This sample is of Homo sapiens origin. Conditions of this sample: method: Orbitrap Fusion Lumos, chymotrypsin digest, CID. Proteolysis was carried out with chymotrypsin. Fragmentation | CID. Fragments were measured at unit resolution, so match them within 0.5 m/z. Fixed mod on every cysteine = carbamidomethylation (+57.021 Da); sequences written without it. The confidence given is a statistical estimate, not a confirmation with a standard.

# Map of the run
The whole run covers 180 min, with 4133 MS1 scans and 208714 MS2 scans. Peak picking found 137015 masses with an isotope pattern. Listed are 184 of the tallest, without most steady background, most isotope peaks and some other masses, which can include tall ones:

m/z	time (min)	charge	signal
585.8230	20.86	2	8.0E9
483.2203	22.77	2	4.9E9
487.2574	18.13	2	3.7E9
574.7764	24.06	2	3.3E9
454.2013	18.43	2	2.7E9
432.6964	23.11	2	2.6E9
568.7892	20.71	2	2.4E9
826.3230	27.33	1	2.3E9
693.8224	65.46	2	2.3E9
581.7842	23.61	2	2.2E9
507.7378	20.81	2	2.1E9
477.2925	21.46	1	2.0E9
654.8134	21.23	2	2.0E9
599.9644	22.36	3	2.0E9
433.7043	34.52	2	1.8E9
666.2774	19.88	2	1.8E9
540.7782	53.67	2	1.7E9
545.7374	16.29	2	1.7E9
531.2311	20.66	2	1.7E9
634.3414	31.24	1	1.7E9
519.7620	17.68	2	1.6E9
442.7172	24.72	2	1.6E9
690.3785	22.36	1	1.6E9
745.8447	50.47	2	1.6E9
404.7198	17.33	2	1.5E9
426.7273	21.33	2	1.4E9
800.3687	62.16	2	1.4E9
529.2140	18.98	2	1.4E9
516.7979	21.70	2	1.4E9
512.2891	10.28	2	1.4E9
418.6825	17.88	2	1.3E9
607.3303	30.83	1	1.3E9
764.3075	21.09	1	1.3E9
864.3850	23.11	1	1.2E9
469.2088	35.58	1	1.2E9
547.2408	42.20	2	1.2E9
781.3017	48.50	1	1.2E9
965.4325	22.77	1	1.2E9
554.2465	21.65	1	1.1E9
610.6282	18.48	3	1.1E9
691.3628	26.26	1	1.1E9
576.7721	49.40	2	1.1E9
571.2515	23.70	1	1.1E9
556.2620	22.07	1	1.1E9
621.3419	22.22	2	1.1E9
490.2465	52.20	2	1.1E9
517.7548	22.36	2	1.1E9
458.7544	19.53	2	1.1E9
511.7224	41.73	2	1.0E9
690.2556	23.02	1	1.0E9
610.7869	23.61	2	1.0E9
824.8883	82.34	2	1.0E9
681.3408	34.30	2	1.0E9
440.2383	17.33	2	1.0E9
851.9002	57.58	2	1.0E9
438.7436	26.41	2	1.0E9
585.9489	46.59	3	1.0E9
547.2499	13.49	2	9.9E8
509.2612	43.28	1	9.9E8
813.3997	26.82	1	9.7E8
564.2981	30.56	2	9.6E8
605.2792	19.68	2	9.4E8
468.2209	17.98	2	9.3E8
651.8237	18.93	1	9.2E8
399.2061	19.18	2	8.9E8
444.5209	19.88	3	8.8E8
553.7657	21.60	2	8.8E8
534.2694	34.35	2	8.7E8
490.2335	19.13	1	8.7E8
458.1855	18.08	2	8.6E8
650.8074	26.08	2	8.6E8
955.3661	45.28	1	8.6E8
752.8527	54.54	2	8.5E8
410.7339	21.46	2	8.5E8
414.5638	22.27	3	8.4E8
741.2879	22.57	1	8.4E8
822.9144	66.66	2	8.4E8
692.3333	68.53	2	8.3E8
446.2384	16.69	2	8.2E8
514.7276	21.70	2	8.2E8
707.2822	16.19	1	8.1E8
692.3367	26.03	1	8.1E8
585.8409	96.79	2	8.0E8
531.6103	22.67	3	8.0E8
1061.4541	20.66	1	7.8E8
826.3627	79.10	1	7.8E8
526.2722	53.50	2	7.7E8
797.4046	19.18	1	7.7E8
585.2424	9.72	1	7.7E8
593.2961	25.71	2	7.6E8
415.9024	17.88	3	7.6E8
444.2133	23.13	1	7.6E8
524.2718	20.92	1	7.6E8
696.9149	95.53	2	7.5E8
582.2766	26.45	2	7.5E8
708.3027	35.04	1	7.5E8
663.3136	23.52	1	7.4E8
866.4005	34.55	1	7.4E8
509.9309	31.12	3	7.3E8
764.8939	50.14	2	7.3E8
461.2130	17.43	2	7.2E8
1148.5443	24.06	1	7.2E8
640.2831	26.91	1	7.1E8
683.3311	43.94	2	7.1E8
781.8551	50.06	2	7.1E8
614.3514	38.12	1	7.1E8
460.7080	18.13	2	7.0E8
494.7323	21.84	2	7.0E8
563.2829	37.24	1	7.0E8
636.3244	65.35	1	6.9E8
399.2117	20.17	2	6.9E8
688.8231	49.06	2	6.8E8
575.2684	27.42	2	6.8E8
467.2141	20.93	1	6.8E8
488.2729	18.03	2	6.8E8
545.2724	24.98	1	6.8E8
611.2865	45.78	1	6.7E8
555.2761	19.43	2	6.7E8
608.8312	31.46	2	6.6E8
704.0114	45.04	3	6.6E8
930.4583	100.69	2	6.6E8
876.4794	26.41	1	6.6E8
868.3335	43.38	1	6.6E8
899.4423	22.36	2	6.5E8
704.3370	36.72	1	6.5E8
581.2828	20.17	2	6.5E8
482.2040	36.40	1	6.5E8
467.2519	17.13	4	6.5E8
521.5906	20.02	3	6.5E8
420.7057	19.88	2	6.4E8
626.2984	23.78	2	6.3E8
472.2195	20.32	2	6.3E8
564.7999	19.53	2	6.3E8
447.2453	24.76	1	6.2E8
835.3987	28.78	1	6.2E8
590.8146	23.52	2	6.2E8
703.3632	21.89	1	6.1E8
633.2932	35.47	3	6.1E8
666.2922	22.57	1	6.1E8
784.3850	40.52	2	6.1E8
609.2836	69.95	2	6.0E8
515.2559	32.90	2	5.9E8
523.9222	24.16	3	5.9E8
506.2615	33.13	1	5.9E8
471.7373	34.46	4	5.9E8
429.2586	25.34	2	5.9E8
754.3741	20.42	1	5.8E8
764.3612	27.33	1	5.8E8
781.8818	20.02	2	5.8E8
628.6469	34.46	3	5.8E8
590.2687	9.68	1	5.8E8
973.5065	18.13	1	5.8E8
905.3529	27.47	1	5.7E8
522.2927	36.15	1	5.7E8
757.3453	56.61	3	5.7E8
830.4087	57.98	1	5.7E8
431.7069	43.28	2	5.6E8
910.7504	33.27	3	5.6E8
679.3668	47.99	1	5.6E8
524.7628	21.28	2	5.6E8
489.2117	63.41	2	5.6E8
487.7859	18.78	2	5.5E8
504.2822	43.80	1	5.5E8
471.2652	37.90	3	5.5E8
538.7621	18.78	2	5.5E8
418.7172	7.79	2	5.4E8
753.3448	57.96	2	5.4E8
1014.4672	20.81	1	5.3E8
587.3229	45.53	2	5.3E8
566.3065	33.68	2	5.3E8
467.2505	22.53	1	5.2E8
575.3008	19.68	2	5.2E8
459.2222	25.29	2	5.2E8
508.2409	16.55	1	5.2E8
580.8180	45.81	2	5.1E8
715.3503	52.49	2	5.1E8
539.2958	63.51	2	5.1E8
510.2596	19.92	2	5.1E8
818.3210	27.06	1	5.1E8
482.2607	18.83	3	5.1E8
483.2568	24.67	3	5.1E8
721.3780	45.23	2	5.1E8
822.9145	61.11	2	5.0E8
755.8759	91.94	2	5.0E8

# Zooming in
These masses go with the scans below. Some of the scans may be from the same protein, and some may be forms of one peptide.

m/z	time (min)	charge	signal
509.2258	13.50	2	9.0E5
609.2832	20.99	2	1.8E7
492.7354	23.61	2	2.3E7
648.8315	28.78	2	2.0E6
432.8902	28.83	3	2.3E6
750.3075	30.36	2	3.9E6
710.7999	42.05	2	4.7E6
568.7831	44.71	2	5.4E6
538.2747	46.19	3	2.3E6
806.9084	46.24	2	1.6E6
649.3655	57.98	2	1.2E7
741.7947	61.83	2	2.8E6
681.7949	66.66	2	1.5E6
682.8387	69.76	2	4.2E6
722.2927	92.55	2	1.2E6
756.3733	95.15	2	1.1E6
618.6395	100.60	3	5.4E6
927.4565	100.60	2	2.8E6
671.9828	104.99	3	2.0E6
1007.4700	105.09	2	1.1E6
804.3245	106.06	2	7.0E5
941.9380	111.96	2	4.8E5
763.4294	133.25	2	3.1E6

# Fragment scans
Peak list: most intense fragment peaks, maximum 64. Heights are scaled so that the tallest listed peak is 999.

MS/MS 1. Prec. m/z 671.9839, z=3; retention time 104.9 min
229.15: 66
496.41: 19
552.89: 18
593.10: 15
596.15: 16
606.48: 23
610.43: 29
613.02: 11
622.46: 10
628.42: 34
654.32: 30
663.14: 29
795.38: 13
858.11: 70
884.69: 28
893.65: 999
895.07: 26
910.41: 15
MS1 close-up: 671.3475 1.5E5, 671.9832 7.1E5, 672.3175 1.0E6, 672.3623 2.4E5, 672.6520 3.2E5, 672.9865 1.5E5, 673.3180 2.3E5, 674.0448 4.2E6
Candidate: CARDFVEILDGGHEDAPL
Assignment confidence: probable, 90%
Protein: Cubilin (CUBN, O60494)
Annotation:
m/z 229.15: y2
m/z 795.38: y8
m/z 910.41: y9
m/z 610.43: b10++
m/z 858.11: b15++
m/z 893.65: b16++
m/z 628.42: b17+++
m/z 884.69: b16-H2O++

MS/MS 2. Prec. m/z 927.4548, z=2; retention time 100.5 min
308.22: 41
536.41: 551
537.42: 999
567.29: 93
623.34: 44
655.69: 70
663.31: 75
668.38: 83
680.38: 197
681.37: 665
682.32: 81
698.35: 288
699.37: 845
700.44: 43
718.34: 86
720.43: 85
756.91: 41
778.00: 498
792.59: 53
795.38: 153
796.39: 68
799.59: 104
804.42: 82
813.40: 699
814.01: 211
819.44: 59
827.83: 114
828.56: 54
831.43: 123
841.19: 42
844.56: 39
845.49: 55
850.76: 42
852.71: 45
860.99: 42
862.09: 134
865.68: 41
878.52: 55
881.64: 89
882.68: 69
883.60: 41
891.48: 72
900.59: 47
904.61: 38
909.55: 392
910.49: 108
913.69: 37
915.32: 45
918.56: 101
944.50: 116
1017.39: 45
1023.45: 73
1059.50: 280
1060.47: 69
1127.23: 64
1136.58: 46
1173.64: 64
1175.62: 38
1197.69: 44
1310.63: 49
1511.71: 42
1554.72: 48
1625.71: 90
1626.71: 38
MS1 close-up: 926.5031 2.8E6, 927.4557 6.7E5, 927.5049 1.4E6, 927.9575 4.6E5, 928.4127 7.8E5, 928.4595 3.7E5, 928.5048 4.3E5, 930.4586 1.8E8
Candidate: ARDFVEILDGGHEDAPL
Assignment confidence: secure, 99%
Protein: Cubilin (CUBN, O60494)
Annotation:
m/z 681.37: y6
m/z 795.38: y8
m/z 1023.45: y10
m/z 1136.58: y11
m/z 1511.71: y14
m/z 814.01: y15++
m/z 718.34: b6
m/z 831.43: b7
m/z 944.50: b8
m/z 1059.50: b9
m/z 1173.64: b11
m/z 1310.63: b12
m/z 1554.72: b14
m/z 778.00: b14++
m/z 1625.71: b15
m/z 862.09: b16++
m/z 663.31: y6-H2O
m/z 720.43: b13++ or y7-H2O
m/z 813.40: b7-H2O or b15++
m/z 918.56: p-H2O++
m/z 682.32: y6 isotope
m/z 796.39: y8 isotope
m/z 1060.47: b9 isotope

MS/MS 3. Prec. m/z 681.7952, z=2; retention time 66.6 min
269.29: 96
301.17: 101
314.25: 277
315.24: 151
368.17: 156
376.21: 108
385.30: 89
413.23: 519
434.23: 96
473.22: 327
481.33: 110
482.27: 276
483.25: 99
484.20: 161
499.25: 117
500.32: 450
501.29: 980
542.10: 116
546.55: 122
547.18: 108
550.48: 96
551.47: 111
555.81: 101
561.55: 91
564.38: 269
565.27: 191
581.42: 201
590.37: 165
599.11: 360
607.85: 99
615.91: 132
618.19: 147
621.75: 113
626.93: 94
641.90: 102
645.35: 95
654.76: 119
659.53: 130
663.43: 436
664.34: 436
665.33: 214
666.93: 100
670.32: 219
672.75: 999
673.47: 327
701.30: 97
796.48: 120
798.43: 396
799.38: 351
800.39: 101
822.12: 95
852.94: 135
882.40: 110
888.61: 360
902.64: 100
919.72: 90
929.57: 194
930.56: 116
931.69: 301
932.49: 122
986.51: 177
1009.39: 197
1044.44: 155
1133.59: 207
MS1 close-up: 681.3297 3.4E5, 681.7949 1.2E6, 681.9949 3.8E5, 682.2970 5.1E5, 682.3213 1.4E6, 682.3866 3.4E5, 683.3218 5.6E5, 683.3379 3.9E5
Candidate: CGTDMPHPITSF
Assignment confidence: secure, 99%
Protein: Cubilin (CUBN, O60494)
Annotation:
m/z 564.38: y5
m/z 701.30: y6
m/z 798.43: y7
m/z 929.57: y8
m/z 1044.44: y9
m/z 434.23: b4
m/z 565.27: b5
m/z 301.17: b3-H2O
m/z 547.18: b5-H2O
m/z 672.75: p-H2O++
m/z 930.56: y8 isotope

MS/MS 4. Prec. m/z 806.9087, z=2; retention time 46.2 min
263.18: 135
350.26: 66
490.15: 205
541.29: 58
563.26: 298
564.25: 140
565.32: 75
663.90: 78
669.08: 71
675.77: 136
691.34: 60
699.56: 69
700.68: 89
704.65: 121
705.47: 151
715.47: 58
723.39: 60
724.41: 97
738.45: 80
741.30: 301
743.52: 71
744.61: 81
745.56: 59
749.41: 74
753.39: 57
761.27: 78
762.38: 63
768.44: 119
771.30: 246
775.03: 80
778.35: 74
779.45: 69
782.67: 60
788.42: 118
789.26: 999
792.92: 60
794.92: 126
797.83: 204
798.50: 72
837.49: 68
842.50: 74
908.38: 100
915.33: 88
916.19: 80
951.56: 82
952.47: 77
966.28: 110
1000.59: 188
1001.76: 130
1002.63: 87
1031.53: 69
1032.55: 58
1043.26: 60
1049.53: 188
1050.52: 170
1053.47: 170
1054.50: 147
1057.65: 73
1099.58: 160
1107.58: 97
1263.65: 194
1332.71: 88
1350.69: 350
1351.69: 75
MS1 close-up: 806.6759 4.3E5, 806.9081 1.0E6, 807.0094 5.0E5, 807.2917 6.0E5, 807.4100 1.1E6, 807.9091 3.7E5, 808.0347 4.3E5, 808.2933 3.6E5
Candidate: GNDNIVGTHGKVASPF
Assignment confidence: secure, 99%
Protein: Cubilin (CUBN, O60494)
Annotation:
m/z 263.18: y2
m/z 350.26: y3
m/z 705.47: y7
m/z 842.50: y8
m/z 1000.59: y10
m/z 1099.58: y11
m/z 663.90: y13++
m/z 778.35: y15++
m/z 771.30: b8
m/z 908.38: b9
m/z 1263.65: b13
m/z 1350.69: b14
m/z 724.41: b15++
m/z 541.29: y11-H2O++
m/z 753.39: b8-H2O
m/z 1332.71: b14-H2O
m/z 797.83: p-H2O++
m/z 1001.76: y10 isotope
m/z 1351.69: b14 isotope

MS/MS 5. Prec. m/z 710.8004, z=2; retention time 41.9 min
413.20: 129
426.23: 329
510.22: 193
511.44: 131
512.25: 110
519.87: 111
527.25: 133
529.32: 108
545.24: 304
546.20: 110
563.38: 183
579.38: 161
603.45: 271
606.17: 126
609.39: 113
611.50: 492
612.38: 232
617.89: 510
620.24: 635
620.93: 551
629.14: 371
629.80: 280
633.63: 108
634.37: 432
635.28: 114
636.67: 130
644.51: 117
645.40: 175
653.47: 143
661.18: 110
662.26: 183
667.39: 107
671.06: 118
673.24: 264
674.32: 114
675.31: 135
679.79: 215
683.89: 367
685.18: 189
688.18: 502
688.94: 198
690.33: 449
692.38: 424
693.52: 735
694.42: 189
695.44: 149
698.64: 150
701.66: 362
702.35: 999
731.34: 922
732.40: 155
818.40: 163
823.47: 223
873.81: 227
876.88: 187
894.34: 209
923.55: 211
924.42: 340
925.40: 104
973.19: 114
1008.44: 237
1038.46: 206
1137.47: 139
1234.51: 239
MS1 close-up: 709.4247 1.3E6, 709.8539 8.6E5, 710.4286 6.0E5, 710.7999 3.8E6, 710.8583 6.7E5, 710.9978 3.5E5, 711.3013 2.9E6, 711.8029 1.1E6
Candidate: WPENYPHNSNY
Assignment confidence: secure, 99%
Protein: Cubilin (CUBN, O60494)
Annotation:
m/z 634.37: y5
m/z 731.34: y6
m/z 894.34: y7
m/z 1008.44: y8
m/z 1137.47: y9
m/z 1234.51: y10
m/z 617.89: y10++
m/z 413.20: b3
m/z 527.25: b4
m/z 690.33: b5
m/z 924.42: b7
m/z 1038.46: b8
m/z 620.24: b10++
m/z 510.22: b4-NH3
m/z 673.24: b5-NH3
m/z 701.66: p-H2O++
m/z 635.28: y5 isotope
m/z 674.32: b5-NH3 isotope
m/z 732.40: y6 isotope
m/z 925.40: b7 isotope

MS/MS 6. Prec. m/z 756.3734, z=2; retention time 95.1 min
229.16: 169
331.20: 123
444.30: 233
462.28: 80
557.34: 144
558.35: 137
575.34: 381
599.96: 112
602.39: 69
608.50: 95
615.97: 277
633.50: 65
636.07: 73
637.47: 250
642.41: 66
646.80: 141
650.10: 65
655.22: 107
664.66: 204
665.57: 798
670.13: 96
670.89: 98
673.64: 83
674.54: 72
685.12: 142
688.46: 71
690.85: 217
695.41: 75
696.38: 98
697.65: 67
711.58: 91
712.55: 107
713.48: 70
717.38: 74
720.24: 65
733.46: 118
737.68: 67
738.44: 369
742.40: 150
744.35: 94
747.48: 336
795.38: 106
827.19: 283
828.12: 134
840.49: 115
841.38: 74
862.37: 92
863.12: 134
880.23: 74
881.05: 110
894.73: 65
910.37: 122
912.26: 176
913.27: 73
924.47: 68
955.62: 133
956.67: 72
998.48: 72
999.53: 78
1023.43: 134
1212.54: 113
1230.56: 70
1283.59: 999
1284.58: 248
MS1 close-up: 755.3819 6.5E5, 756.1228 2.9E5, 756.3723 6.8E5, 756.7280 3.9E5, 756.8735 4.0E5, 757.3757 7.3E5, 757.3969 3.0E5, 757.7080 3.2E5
Compared with scan 2, the neutral mass is about 342.16 Da lighter. The peaks in common include scan 2's y8 and y10. Shifted by that mass, divided by the ion's charge: that scan's b8 to 602.39 (b5 here), b9 to 717.38 (b6 here), b14 to 1212.54 (b11 here), b15 to 1283.59 (b12 here), b16++ to 690.85 (b13++ here).
Candidate: FVEILDGGHEDAPL
Assignment confidence: secure, 99%
Protein: Cubilin (CUBN, O60494)
Annotation:
m/z 738.44: y7
m/z 795.38: y8
m/z 910.37: y9
m/z 1023.43: y10
m/z 602.39: b5
m/z 717.38: b6
m/z 1212.54: b11
m/z 1283.59: b12
m/z 642.41: b12++
m/z 690.85: b13++
m/z 720.24: y7-H2O
m/z 229.16: y2 or b2-H2O
m/z 747.48: p-H2O++
m/z 1284.58: b12 isotope

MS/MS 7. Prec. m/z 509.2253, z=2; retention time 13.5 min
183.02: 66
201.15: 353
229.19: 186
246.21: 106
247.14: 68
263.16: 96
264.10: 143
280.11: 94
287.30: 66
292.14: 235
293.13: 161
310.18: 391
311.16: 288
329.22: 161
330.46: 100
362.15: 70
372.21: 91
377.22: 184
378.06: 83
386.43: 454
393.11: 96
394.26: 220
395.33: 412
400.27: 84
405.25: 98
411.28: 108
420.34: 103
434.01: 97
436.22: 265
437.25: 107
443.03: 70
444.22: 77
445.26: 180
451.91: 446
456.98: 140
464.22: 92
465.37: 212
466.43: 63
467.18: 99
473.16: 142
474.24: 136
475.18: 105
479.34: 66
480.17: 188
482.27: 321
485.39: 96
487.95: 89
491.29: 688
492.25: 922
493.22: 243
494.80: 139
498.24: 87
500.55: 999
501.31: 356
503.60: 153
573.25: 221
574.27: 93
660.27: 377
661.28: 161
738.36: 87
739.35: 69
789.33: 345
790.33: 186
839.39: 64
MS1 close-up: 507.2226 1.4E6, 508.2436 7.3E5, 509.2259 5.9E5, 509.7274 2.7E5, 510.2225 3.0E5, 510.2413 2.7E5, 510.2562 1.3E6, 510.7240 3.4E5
Candidate: DIESHRTC
Assignment confidence: secure, 99%
Protein: Cubilin (CUBN, O60494)
Annotation:
m/z 280.11: y2
m/z 436.22: y3
m/z 573.25: y4
m/z 287.30: y4++
m/z 660.27: y5
m/z 789.33: y6
m/z 395.33: y6++
m/z 451.91: y7++
m/z 229.19: b2
m/z 445.26: b4
m/z 738.36: b6
m/z 839.39: b7
m/z 201.15: a2
m/z 500.55: p-H2O++
m/z 437.25: y3 isotope
m/z 574.27: y4 isotope
m/z 661.28: y5 isotope
m/z 790.33: y6 isotope

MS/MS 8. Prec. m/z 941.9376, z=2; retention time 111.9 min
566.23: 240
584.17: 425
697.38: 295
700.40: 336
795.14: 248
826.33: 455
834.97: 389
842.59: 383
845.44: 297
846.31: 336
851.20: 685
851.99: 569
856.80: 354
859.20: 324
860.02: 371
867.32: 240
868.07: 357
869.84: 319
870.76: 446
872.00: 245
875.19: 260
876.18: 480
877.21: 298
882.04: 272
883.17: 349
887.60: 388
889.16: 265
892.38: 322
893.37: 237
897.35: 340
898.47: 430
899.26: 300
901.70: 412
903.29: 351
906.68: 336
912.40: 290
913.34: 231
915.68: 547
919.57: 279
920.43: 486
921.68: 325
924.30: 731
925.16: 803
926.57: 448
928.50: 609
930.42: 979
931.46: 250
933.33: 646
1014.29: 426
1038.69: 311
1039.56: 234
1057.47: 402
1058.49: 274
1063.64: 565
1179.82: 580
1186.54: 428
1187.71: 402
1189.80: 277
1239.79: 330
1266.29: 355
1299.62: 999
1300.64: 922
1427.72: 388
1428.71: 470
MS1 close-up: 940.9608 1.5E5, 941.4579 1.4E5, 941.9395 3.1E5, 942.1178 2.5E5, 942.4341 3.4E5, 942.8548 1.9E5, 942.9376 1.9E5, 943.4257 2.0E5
Candidate: GRILEMDIEEIQNCY
Assignment confidence: secure, 99%
Protein: Cubilin (CUBN, O60494)
Annotation:
m/z 584.17: y4
m/z 697.38: y5
m/z 826.33: y6
m/z 700.40: b6
m/z 928.50: b8
m/z 1057.47: b9
m/z 1186.54: b10
m/z 1299.62: b11
m/z 1427.72: b12
m/z 566.23: y4-H2O
m/z 1058.49: b9 isotope
m/z 1187.71: b10 isotope
m/z 1300.64: b11 isotope

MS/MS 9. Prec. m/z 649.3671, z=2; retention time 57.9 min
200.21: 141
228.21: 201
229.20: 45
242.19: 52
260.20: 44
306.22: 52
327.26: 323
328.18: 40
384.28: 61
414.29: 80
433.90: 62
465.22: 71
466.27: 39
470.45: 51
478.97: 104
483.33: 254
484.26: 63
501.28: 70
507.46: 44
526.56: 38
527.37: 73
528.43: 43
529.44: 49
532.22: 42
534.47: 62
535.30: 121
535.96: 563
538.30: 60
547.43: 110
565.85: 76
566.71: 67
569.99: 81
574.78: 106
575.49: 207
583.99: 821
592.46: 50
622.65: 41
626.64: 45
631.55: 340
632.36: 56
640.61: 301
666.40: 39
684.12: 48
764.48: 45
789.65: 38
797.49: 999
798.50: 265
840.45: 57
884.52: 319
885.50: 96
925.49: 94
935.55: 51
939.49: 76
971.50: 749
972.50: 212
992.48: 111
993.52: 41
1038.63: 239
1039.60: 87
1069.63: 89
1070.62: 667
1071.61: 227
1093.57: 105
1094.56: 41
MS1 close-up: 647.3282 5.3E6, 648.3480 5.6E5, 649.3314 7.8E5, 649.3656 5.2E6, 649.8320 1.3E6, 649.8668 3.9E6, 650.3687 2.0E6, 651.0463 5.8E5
Candidate: NIVSSPGNRLQL
Assignment confidence: secure, 99%
Protein: Cubilin (CUBN, O60494)
Annotation:
m/z 260.20: y2
m/z 529.44: y4
m/z 797.49: y7
m/z 884.52: y8
m/z 971.50: y9
m/z 1070.62: y10
m/z 535.96: y10++
m/z 592.46: y11++
m/z 228.21: b2
m/z 327.26: b3
m/z 414.29: b4
m/z 501.28: b5
m/z 925.49: b9
m/z 1038.63: b10
m/z 583.99: b11++
m/z 242.19: y2-H2O
m/z 483.33: b5-H2O
m/z 200.21: a2
m/z 640.61: p-H2O++
m/z 798.50: y7 isotope
m/z 885.50: y8 isotope
m/z 972.50: y9 isotope
m/z 1039.60: b10 isotope
m/z 1071.61: y10 isotope

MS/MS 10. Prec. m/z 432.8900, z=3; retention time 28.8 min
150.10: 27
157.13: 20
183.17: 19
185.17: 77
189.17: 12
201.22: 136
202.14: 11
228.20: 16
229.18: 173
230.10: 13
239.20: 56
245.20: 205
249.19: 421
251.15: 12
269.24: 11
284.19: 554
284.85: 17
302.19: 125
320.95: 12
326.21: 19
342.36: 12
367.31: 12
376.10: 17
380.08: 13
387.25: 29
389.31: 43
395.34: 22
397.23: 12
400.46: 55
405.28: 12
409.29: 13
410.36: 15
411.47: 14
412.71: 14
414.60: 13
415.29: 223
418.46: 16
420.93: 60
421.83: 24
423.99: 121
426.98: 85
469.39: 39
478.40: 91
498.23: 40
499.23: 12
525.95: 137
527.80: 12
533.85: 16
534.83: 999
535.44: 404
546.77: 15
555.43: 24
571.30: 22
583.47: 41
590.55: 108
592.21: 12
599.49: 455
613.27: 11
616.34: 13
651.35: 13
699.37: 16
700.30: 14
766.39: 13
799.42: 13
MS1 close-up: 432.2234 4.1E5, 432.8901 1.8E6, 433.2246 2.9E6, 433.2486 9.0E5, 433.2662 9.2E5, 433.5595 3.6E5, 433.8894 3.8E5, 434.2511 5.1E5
Candidate: VEIREGN[+0.9840]ATGHL
Assignment confidence: probable, 90%
Protein: Cubilin (CUBN, O60494)
Annotation:
m/z 478.40: y9++
m/z 534.83: y10++
m/z 599.49: y11++
m/z 229.18: b2
m/z 583.47: b11++
m/z 389.31: b11+++
m/z 469.39: y9-H2O++
m/z 525.95: y10-H2O++
m/z 201.22: a2
m/z 590.55: y11-H2O++ or y11-NH3++

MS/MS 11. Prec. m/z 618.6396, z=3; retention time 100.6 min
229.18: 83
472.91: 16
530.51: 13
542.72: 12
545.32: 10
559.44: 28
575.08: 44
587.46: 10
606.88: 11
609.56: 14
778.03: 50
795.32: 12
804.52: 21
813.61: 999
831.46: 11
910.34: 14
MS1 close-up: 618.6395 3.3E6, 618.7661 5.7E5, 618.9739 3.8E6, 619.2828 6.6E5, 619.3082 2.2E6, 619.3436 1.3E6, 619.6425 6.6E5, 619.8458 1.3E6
The same neutral mass as scan 2, at another charge and at about the same time. Shared peaks include that scan's b7, b14++ and y8.
Candidate: ARDFVEILDGGHEDAPL
Assignment confidence: probable, 90%
Protein: Cubilin (CUBN, O60494)
Annotation:
m/z 229.18: y2
m/z 795.32: y8
m/z 910.34: y9
m/z 831.46: b7
m/z 778.03: b14++
m/z 813.61: b15++
m/z 575.08: b16+++
m/z 804.52: b15-H2O++

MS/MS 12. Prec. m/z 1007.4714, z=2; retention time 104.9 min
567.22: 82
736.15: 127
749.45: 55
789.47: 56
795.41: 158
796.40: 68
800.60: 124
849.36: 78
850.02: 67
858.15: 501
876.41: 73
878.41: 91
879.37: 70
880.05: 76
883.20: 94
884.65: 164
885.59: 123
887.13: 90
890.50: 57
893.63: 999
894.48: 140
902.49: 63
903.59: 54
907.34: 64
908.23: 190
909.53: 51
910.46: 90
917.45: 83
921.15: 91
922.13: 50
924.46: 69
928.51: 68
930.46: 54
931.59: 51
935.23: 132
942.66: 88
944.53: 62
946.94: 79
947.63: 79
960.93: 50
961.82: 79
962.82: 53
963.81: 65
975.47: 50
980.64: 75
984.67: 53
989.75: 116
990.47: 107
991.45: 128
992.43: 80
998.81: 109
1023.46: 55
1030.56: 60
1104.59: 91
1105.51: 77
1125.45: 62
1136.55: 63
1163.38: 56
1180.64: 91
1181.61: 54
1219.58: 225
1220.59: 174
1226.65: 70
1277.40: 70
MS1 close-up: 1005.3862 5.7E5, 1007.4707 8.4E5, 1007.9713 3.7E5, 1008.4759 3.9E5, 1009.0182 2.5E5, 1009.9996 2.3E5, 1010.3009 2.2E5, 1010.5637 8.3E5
Same neutral mass as scan 1, at another charge and at about the same time. The peaks in common include scan 1's b15++, b16++, y8 and y9.
Candidate: CARDFVEILDGGHEDAPL
Assignment confidence: secure, 99%
Protein: Cubilin (CUBN, O60494)
Annotation:
m/z 795.41: y8
m/z 910.46: y9
m/z 1023.46: y10
m/z 1136.55: y11
m/z 749.45: b6
m/z 878.41: b7
m/z 991.45: b8
m/z 1104.59: b9
m/z 1219.58: b10
m/z 800.60: b14++
m/z 858.15: b15++
m/z 893.63: b16++
m/z 998.81: p-H2O++
m/z 796.40: y8 isotope
m/z 992.43: b8 isotope
m/z 1105.51: b9 isotope
m/z 1220.59: b10 isotope

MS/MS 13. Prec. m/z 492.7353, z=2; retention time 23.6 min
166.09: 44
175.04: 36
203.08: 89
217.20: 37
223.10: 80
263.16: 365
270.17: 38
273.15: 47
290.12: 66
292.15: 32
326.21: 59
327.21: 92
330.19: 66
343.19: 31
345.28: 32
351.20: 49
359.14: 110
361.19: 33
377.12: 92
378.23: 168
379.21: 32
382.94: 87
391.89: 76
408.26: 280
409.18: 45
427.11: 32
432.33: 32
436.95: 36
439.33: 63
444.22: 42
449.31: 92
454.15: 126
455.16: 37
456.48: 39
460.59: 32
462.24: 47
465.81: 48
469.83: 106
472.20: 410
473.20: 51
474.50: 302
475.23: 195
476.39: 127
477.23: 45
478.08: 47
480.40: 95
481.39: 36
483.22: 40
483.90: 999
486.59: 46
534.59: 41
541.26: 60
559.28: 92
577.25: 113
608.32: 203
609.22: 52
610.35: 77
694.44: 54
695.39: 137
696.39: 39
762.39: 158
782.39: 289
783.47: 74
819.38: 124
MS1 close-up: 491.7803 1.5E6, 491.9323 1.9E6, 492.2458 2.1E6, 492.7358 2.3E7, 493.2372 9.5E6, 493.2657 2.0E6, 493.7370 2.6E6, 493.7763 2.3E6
Candidate: SDSSISGKGF
Assignment confidence: secure, 99%
Protein: Cubilin (CUBN, O60494)
Annotation:
m/z 166.09: y1
m/z 223.10: y2
m/z 351.20: y3
m/z 408.26: y4
m/z 608.32: y6
m/z 695.39: y7
m/z 782.39: y8
m/z 449.31: y9++
m/z 203.08: b2
m/z 290.12: b3
m/z 377.12: b4
m/z 577.25: b6
m/z 762.39: b8
m/z 819.38: b9
m/z 359.14: b4-H2O
m/z 472.20: b5-H2O
m/z 559.28: b6-H2O
m/z 175.04: a2
m/z 462.24: a5
m/z 483.90: p-H2O++
m/z 409.18: y4 isotope
m/z 473.20: b5-H2O isotope
m/z 609.22: y6 isotope
m/z 696.39: y7 isotope
m/z 783.47: y8 isotope

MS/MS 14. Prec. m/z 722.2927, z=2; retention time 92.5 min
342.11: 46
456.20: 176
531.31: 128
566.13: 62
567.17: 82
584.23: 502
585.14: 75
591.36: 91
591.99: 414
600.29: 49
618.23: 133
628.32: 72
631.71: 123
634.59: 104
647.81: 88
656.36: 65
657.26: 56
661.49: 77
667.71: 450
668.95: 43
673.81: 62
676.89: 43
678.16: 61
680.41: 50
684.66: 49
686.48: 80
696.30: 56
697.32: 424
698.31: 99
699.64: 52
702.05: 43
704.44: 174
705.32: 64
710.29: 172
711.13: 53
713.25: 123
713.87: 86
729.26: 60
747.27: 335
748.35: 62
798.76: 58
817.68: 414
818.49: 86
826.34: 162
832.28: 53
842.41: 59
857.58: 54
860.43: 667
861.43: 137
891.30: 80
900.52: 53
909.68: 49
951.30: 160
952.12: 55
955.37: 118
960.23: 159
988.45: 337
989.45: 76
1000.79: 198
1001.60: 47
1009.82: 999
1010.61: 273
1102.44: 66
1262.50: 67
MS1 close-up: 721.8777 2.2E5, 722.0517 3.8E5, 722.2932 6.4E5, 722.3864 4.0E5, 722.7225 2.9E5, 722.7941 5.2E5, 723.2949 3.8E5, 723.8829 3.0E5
Against scan 8, this peptide measures about 439.29 Da lighter. Shared peaks include scan 8's y4, y5 and y6. Shifted by that mass: that scan's b9 to 618.23 (b5 here), b10 to 747.27 (b6 here), b11 to 860.43 (b7 here), b12 to 988.45 (b8 here).
Candidate: EMDIEEIQNCY
Assignment confidence: secure, 99%
Protein: Cubilin (CUBN, O60494)
Annotation:
m/z 342.11: y2
m/z 456.20: y3
m/z 584.23: y4
m/z 697.32: y5
m/z 826.34: y6
m/z 955.37: y7
m/z 618.23: b5
m/z 747.27: b6
m/z 860.43: b7
m/z 988.45: b8
m/z 1102.44: b9
m/z 1262.50: b10
m/z 566.13: y4-H2O
m/z 567.17: y4-NH3
m/z 600.29: b5-H2O
m/z 729.26: b6-H2O
m/z 842.41: b7-H2O
m/z 713.25: p-H2O++
m/z 585.14: y4 isotope
m/z 698.31: y5 isotope
m/z 748.35: b6 isotope
m/z 861.43: b7 isotope
m/z 989.45: b8 isotope

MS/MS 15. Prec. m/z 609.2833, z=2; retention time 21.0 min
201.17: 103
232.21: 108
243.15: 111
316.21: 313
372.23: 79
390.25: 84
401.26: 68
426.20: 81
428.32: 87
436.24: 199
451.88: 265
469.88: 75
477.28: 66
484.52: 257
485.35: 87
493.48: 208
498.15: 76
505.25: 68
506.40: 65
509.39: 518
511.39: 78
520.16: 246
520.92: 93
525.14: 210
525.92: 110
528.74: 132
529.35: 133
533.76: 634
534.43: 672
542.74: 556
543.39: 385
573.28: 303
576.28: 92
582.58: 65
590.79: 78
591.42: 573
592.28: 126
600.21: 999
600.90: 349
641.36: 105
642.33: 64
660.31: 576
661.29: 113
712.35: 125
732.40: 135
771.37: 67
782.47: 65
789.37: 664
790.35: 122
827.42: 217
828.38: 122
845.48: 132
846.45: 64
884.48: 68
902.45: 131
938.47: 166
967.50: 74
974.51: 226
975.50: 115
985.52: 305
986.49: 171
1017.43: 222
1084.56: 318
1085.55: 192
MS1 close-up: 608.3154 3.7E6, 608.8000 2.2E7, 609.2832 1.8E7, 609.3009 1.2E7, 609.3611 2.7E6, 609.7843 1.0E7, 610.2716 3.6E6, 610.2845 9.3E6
Compared with scan 7, the neutral mass is about 200.12 Da heavier. The peaks in common include scan 7's y3, y4, y5, y6 and y7++. Shifted by that mass: that scan's b6 to 938.47 (b8 here).
Candidate: SLDIESHRTC
Assignment confidence: secure, 99%
Protein: Cubilin (CUBN, O60494)
Annotation:
m/z 436.24: y3
m/z 573.28: y4
m/z 660.31: y5
m/z 789.37: y6
m/z 902.45: y7
m/z 451.88: y7++
m/z 1017.43: y8
m/z 509.39: y8++
m/z 201.17: b2
m/z 316.21: b3
m/z 782.47: b7
m/z 938.47: b8
m/z 469.88: b8++
m/z 771.37: y6-H2O
m/z 884.48: y7-H2O
m/z 401.26: a4
m/z 600.21: p-H2O++
m/z 661.29: y5 isotope
m/z 790.35: y6 isotope

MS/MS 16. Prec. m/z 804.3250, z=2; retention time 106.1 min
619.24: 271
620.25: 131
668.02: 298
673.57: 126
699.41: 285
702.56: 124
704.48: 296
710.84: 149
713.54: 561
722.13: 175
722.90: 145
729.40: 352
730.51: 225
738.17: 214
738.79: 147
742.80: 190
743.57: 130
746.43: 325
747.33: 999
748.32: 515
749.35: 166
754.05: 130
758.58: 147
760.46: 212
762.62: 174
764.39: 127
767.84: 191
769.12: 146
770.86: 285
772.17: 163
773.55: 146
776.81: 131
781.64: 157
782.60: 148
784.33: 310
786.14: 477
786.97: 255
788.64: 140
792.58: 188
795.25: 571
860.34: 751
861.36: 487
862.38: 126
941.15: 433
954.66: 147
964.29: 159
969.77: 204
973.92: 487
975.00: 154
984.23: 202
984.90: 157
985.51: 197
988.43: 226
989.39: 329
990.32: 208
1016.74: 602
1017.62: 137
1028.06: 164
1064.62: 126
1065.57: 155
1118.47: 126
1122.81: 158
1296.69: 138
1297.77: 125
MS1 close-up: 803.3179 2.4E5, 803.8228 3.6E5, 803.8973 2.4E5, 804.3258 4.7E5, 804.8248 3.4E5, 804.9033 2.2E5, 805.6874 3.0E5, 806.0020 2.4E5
Candidate: EMDIEEIQNCYY as its M+1 isotope
Assignment confidence: outside chance, 20%
Other contenders: EMDIEEIQN[+0.9840]CYY, outside chance, 10%; none of these, favoured, 70%
Either deamidation, or the instrument picked a heavier isotope.
Protein: Cubilin (CUBN, O60494), if the peptide is right
Annotation (best match):
m/z 619.24: y4
m/z 860.34: y6
m/z 989.39: y7
m/z 1118.47: y8
m/z 988.43: b8
m/z 747.33: b6 or y5
m/z 620.25: y4 isotope
m/z 861.36: y6 isotope
m/z 990.32: y7 isotope

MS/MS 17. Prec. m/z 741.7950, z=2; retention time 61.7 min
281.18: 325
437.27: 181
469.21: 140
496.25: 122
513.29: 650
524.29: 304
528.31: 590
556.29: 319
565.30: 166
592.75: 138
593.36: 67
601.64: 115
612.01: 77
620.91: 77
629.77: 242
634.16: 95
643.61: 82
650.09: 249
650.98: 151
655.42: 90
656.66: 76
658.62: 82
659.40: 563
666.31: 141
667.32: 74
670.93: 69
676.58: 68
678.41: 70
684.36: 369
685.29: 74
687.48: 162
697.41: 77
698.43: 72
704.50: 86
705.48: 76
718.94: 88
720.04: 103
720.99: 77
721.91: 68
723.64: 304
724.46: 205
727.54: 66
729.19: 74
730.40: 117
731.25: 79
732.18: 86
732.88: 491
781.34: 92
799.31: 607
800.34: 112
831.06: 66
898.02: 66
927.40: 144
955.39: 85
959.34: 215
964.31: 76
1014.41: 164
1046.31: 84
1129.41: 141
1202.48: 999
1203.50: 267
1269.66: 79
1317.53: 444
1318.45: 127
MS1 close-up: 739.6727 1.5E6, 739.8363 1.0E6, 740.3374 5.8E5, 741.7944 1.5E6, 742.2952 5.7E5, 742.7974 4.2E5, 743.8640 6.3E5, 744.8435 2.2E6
Candidate: [-17.0265]-QLEDSQDCSRDF
Assignment confidence: secure, 99%
Protein: Cubilin (CUBN, O60494)
Annotation:
m/z 281.18: y2
m/z 437.27: y3
m/z 524.29: y4
m/z 799.31: y6
m/z 927.40: y7
m/z 1014.41: y8
m/z 1129.41: y9
m/z 565.30: y9++
m/z 629.77: y10++
m/z 469.21: b4
m/z 556.29: b5
m/z 959.34: b8
m/z 1046.31: b9
m/z 1202.48: b10
m/z 1317.53: b11
m/z 659.40: b11++
m/z 620.91: y10-H2O++
m/z 528.31: a5
m/z 666.31: b6-H2O or y5-H2O
m/z 684.36: y5 or b6
m/z 781.34: b7-H2O or y6-H2O
m/z 732.88: p-H2O++
m/z 800.34: y6 isotope
m/z 1203.50: b10 isotope
m/z 1318.45: b11 isotope

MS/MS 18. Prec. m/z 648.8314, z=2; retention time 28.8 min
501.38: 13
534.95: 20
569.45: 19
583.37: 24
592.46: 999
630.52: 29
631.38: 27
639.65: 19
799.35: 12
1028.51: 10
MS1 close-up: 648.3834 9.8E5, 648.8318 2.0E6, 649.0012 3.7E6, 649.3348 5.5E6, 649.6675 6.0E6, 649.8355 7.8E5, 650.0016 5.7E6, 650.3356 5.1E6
Candidate: VEIREGN[+0.9840]ATGHL
Assignment confidence: favoured, 75%
Other contenders: none of these, outside chance, 25%
Protein: Cubilin (CUBN, O60494), if the peptide is right
Annotation:
m/z 534.95: y10++
m/z 1028.51: b10
m/z 583.37: b11++

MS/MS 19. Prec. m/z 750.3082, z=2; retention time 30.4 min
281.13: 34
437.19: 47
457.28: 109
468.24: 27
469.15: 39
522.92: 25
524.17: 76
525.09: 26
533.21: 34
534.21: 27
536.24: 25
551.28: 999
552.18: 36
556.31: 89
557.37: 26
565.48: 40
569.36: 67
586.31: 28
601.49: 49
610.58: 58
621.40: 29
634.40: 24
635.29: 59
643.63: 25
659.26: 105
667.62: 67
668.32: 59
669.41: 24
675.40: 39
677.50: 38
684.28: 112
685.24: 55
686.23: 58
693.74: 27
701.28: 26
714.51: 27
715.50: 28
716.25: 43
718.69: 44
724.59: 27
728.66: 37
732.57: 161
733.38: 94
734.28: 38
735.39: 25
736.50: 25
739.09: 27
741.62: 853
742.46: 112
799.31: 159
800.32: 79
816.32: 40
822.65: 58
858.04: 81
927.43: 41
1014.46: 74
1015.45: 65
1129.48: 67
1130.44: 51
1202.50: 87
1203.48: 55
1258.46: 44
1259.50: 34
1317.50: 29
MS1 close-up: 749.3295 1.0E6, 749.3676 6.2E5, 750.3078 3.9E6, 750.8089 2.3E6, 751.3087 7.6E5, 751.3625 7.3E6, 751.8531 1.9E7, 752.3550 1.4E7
Compared with scan 17, the neutral mass is about 17.03 Da heavier. Recurring here: that scan's y2, y3, y4, y6, y7, y8 and y9.
Candidate: QLEDSQDCSRDF
Assignment confidence: secure, 99%
Protein: Cubilin (CUBN, O60494)
Annotation:
m/z 281.13: y2
m/z 437.19: y3
m/z 524.17: y4
m/z 684.28: y5
m/z 799.31: y6
m/z 927.43: y7
m/z 1014.46: y8
m/z 1129.48: y9
m/z 1258.46: y10
m/z 701.28: b6
m/z 816.32: b7
m/z 468.24: b4-H2O
m/z 469.15: b4-NH3
m/z 556.31: b5-NH3
m/z 1202.50: b10-NH3
m/z 1317.50: b11-NH3
m/z 741.62: p-H2O++
m/z 525.09: y4 isotope
m/z 557.37: b5-NH3 isotope
m/z 685.24: y5 isotope
m/z 800.32: y6 isotope
m/z 1130.44: y9 isotope
m/z 1203.48: b10-NH3 isotope
m/z 1259.50: y10 isotope

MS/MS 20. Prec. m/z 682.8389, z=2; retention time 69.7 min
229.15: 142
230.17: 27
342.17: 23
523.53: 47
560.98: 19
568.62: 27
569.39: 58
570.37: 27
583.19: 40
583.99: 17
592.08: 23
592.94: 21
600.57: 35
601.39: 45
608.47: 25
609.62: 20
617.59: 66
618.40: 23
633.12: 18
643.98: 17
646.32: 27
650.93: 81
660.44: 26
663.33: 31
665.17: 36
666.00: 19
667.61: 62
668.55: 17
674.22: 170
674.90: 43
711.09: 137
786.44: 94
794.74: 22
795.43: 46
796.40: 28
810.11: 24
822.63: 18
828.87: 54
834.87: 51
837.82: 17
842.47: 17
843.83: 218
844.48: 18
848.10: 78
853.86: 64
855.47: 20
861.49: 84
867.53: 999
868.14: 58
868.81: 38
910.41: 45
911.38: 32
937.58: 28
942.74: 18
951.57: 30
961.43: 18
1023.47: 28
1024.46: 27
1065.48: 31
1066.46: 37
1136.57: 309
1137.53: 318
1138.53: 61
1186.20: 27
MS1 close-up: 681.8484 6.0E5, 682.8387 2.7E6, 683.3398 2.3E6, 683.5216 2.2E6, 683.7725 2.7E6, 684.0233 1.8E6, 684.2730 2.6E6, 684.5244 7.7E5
Against scan 6, this peptide measures about 147.07 Da lighter. Recurring here: that scan's y8, y9 and y10. Shifted by that mass: that scan's b6 to 570.37 (b5 here), b11 to 1065.48 (b10 here).
Candidate: VEILDGGHEDAPL
Assignment confidence: secure, 99%
Protein: Cubilin (CUBN, O60494)
Annotation:
m/z 795.43: y8
m/z 910.41: y9
m/z 1023.47: y10
m/z 1136.57: y11
m/z 342.17: b3
m/z 570.37: b5
m/z 1065.48: b10
m/z 663.33: y6-H2O
m/z 229.15: b2 or y2
m/z 796.40: y8 isotope
m/z 911.38: y9 isotope

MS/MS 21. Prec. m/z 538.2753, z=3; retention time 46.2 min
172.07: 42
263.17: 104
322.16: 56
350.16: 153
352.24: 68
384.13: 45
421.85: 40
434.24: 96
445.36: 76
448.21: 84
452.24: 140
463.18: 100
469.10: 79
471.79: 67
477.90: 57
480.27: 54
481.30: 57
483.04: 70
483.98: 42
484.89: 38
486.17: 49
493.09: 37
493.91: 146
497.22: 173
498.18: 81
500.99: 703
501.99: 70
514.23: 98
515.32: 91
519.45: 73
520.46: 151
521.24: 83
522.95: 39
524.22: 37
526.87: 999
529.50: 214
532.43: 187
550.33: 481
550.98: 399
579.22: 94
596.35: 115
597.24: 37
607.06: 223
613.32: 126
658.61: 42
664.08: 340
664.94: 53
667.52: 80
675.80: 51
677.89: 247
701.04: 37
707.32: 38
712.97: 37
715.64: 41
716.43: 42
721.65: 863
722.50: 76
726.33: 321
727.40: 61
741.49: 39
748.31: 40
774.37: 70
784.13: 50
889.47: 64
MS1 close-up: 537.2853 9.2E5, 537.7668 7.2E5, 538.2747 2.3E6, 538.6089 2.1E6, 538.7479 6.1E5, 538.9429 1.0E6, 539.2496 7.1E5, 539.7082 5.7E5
Same neutral mass as scan 4, at another charge and at about the same time. Shared peaks include scan 4's y2, y3 and y13++.
Candidate: GNDNIVGTHGKVASPF
Assignment confidence: secure, 99%
Protein: Cubilin (CUBN, O60494)
Annotation:
m/z 263.17: y2
m/z 350.16: y3
m/z 500.99: y10++
m/z 550.33: y11++
m/z 607.06: y12++
m/z 664.08: y13++
m/z 721.65: y14++
m/z 172.07: b2
m/z 514.23: b5
m/z 613.32: b6
m/z 384.13: b4-NH3
m/z 497.22: b5-NH3
m/z 532.43: p-H2O+++

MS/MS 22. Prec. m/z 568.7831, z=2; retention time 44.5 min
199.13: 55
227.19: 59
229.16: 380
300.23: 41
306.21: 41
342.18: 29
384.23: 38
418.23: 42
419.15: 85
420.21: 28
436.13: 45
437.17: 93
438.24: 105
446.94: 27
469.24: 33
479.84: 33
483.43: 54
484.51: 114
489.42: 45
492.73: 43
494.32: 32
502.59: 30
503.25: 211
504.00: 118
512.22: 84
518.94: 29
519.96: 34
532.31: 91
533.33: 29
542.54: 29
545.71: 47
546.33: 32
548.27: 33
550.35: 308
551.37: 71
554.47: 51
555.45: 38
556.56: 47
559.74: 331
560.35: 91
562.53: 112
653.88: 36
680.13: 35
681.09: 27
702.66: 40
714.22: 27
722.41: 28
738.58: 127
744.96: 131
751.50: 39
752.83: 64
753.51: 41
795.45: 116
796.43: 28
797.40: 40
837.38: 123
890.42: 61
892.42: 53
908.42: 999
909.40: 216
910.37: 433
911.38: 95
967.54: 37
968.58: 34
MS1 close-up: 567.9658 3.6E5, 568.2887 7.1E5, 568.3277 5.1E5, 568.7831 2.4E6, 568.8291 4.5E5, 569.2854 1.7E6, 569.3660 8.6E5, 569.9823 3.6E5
Relative to scan 20, this peptide measures about 228.11 Da lighter. Recurring here: scan 20's y8 and y9. Shifted by that mass: scan 20's b5 to 342.18 (b3 here), b10 to 837.38 (b8 here).
Candidate: ILDGGHEDAPL
Assignment confidence: secure, 99%
Protein: Cubilin (CUBN, O60494)
Annotation:
m/z 229.16: y2
m/z 300.23: y3
m/z 795.45: y8
m/z 910.37: y9
m/z 512.22: y10++
m/z 227.19: b2
m/z 342.18: b3
m/z 722.41: b7
m/z 837.38: b8
m/z 419.15: b8++
m/z 908.42: b9
m/z 892.42: y9-H2O
m/z 438.24: b5-H2O
m/z 890.42: b9-H2O
m/z 199.13: a2
m/z 503.25: b10++ or y10-H2O++
m/z 559.74: p-H2O++
m/z 796.43: y8 isotope
m/z 909.40: b9 isotope
m/z 911.38: y9 isotope

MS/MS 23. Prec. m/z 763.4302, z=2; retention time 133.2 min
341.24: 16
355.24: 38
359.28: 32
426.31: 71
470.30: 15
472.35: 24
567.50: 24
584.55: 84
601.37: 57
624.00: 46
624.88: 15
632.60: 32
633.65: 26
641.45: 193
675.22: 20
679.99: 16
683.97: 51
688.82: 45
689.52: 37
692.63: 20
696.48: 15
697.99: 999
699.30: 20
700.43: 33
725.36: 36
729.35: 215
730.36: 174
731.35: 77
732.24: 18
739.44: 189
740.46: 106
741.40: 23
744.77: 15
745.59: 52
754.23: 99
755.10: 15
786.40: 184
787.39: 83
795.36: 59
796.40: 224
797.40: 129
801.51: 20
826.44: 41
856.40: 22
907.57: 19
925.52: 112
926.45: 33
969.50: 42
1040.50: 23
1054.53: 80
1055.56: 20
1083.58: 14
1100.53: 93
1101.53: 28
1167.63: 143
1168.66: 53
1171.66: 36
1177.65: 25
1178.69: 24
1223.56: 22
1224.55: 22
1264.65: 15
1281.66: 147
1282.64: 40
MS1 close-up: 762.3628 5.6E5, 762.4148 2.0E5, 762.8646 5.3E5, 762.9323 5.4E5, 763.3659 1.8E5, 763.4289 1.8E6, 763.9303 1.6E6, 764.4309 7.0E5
Candidate: LIQAPDSTVELNIL
Assignment confidence: secure, 99%
Protein: Cubilin (CUBN, O60494)
Annotation:
m/z 359.28: y3
m/z 472.35: y4
m/z 601.37: y5
m/z 700.43: y6
m/z 801.51: y7
m/z 1100.53: y10
m/z 1171.66: y11
m/z 355.24: b3
m/z 426.31: b4
m/z 725.36: b7
m/z 826.44: b8
m/z 925.52: b9
m/z 1054.53: b10
m/z 1167.63: b11
m/z 1281.66: b12
m/z 341.24: y3-H2O
m/z 1264.65: b12-NH3
m/z 697.99: y13-H2O++ or b13++
m/z 754.23: p-H2O++
m/z 926.45: b9 isotope
m/z 1055.56: b10 isotope
m/z 1101.53: y10 isotope
m/z 1168.66: b11 isotope

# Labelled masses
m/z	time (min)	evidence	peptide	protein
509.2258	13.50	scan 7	DIESHRTC	CUBN
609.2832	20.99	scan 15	SLDIESHRTC	CUBN
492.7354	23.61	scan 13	SDSSISGKGF	CUBN
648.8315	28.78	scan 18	VEIREGN[+0.9840]ATGHL (uncertain)	CUBN, if the peptide is right
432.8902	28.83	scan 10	VEIREGN[+0.9840]ATGHL	CUBN
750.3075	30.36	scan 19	QLEDSQDCSRDF	CUBN
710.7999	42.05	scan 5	WPENYPHNSNY	CUBN
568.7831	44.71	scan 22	ILDGGHEDAPL	CUBN
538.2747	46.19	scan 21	GNDNIVGTHGKVASPF	CUBN
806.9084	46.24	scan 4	GNDNIVGTHGKVASPF	CUBN
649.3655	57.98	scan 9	NIVSSPGNRLQL	CUBN
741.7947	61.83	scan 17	[-17.0265]-QLEDSQDCSRDF	CUBN
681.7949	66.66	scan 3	CGTDMPHPITSF	CUBN
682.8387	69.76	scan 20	VEILDGGHEDAPL	CUBN
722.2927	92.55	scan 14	EMDIEEIQNCY	CUBN
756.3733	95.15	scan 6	FVEILDGGHEDAPL	CUBN
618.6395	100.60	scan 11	ARDFVEILDGGHEDAPL	CUBN
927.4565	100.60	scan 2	ARDFVEILDGGHEDAPL	CUBN
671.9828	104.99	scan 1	CARDFVEILDGGHEDAPL	CUBN
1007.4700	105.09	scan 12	CARDFVEILDGGHEDAPL	CUBN
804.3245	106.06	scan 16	EMDIEEIQNCYY as its M+1 isotope (only a guess)	CUBN, if the peptide is right
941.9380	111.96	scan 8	GRILEMDIEEIQNCY	CUBN
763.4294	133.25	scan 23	LIQAPDSTVELNIL	CUBN

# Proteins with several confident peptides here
- Scans 1, 2, 3, 4, 5, 6, 7, 8, 9, 10, 11, 12, 13, 14, 15, 17, 19, 20, 21, 22 and 23: 17 peptides of Cubilin (CUBN, O60494). These scans cover residues 1675-1692, 1697-1708, 1767-1778, 1784-1807, 1852-1878, 1892-1906, 1947-1956 and 2009-2032 of its 3623 residues. Scans 16 and 18 may belong here too.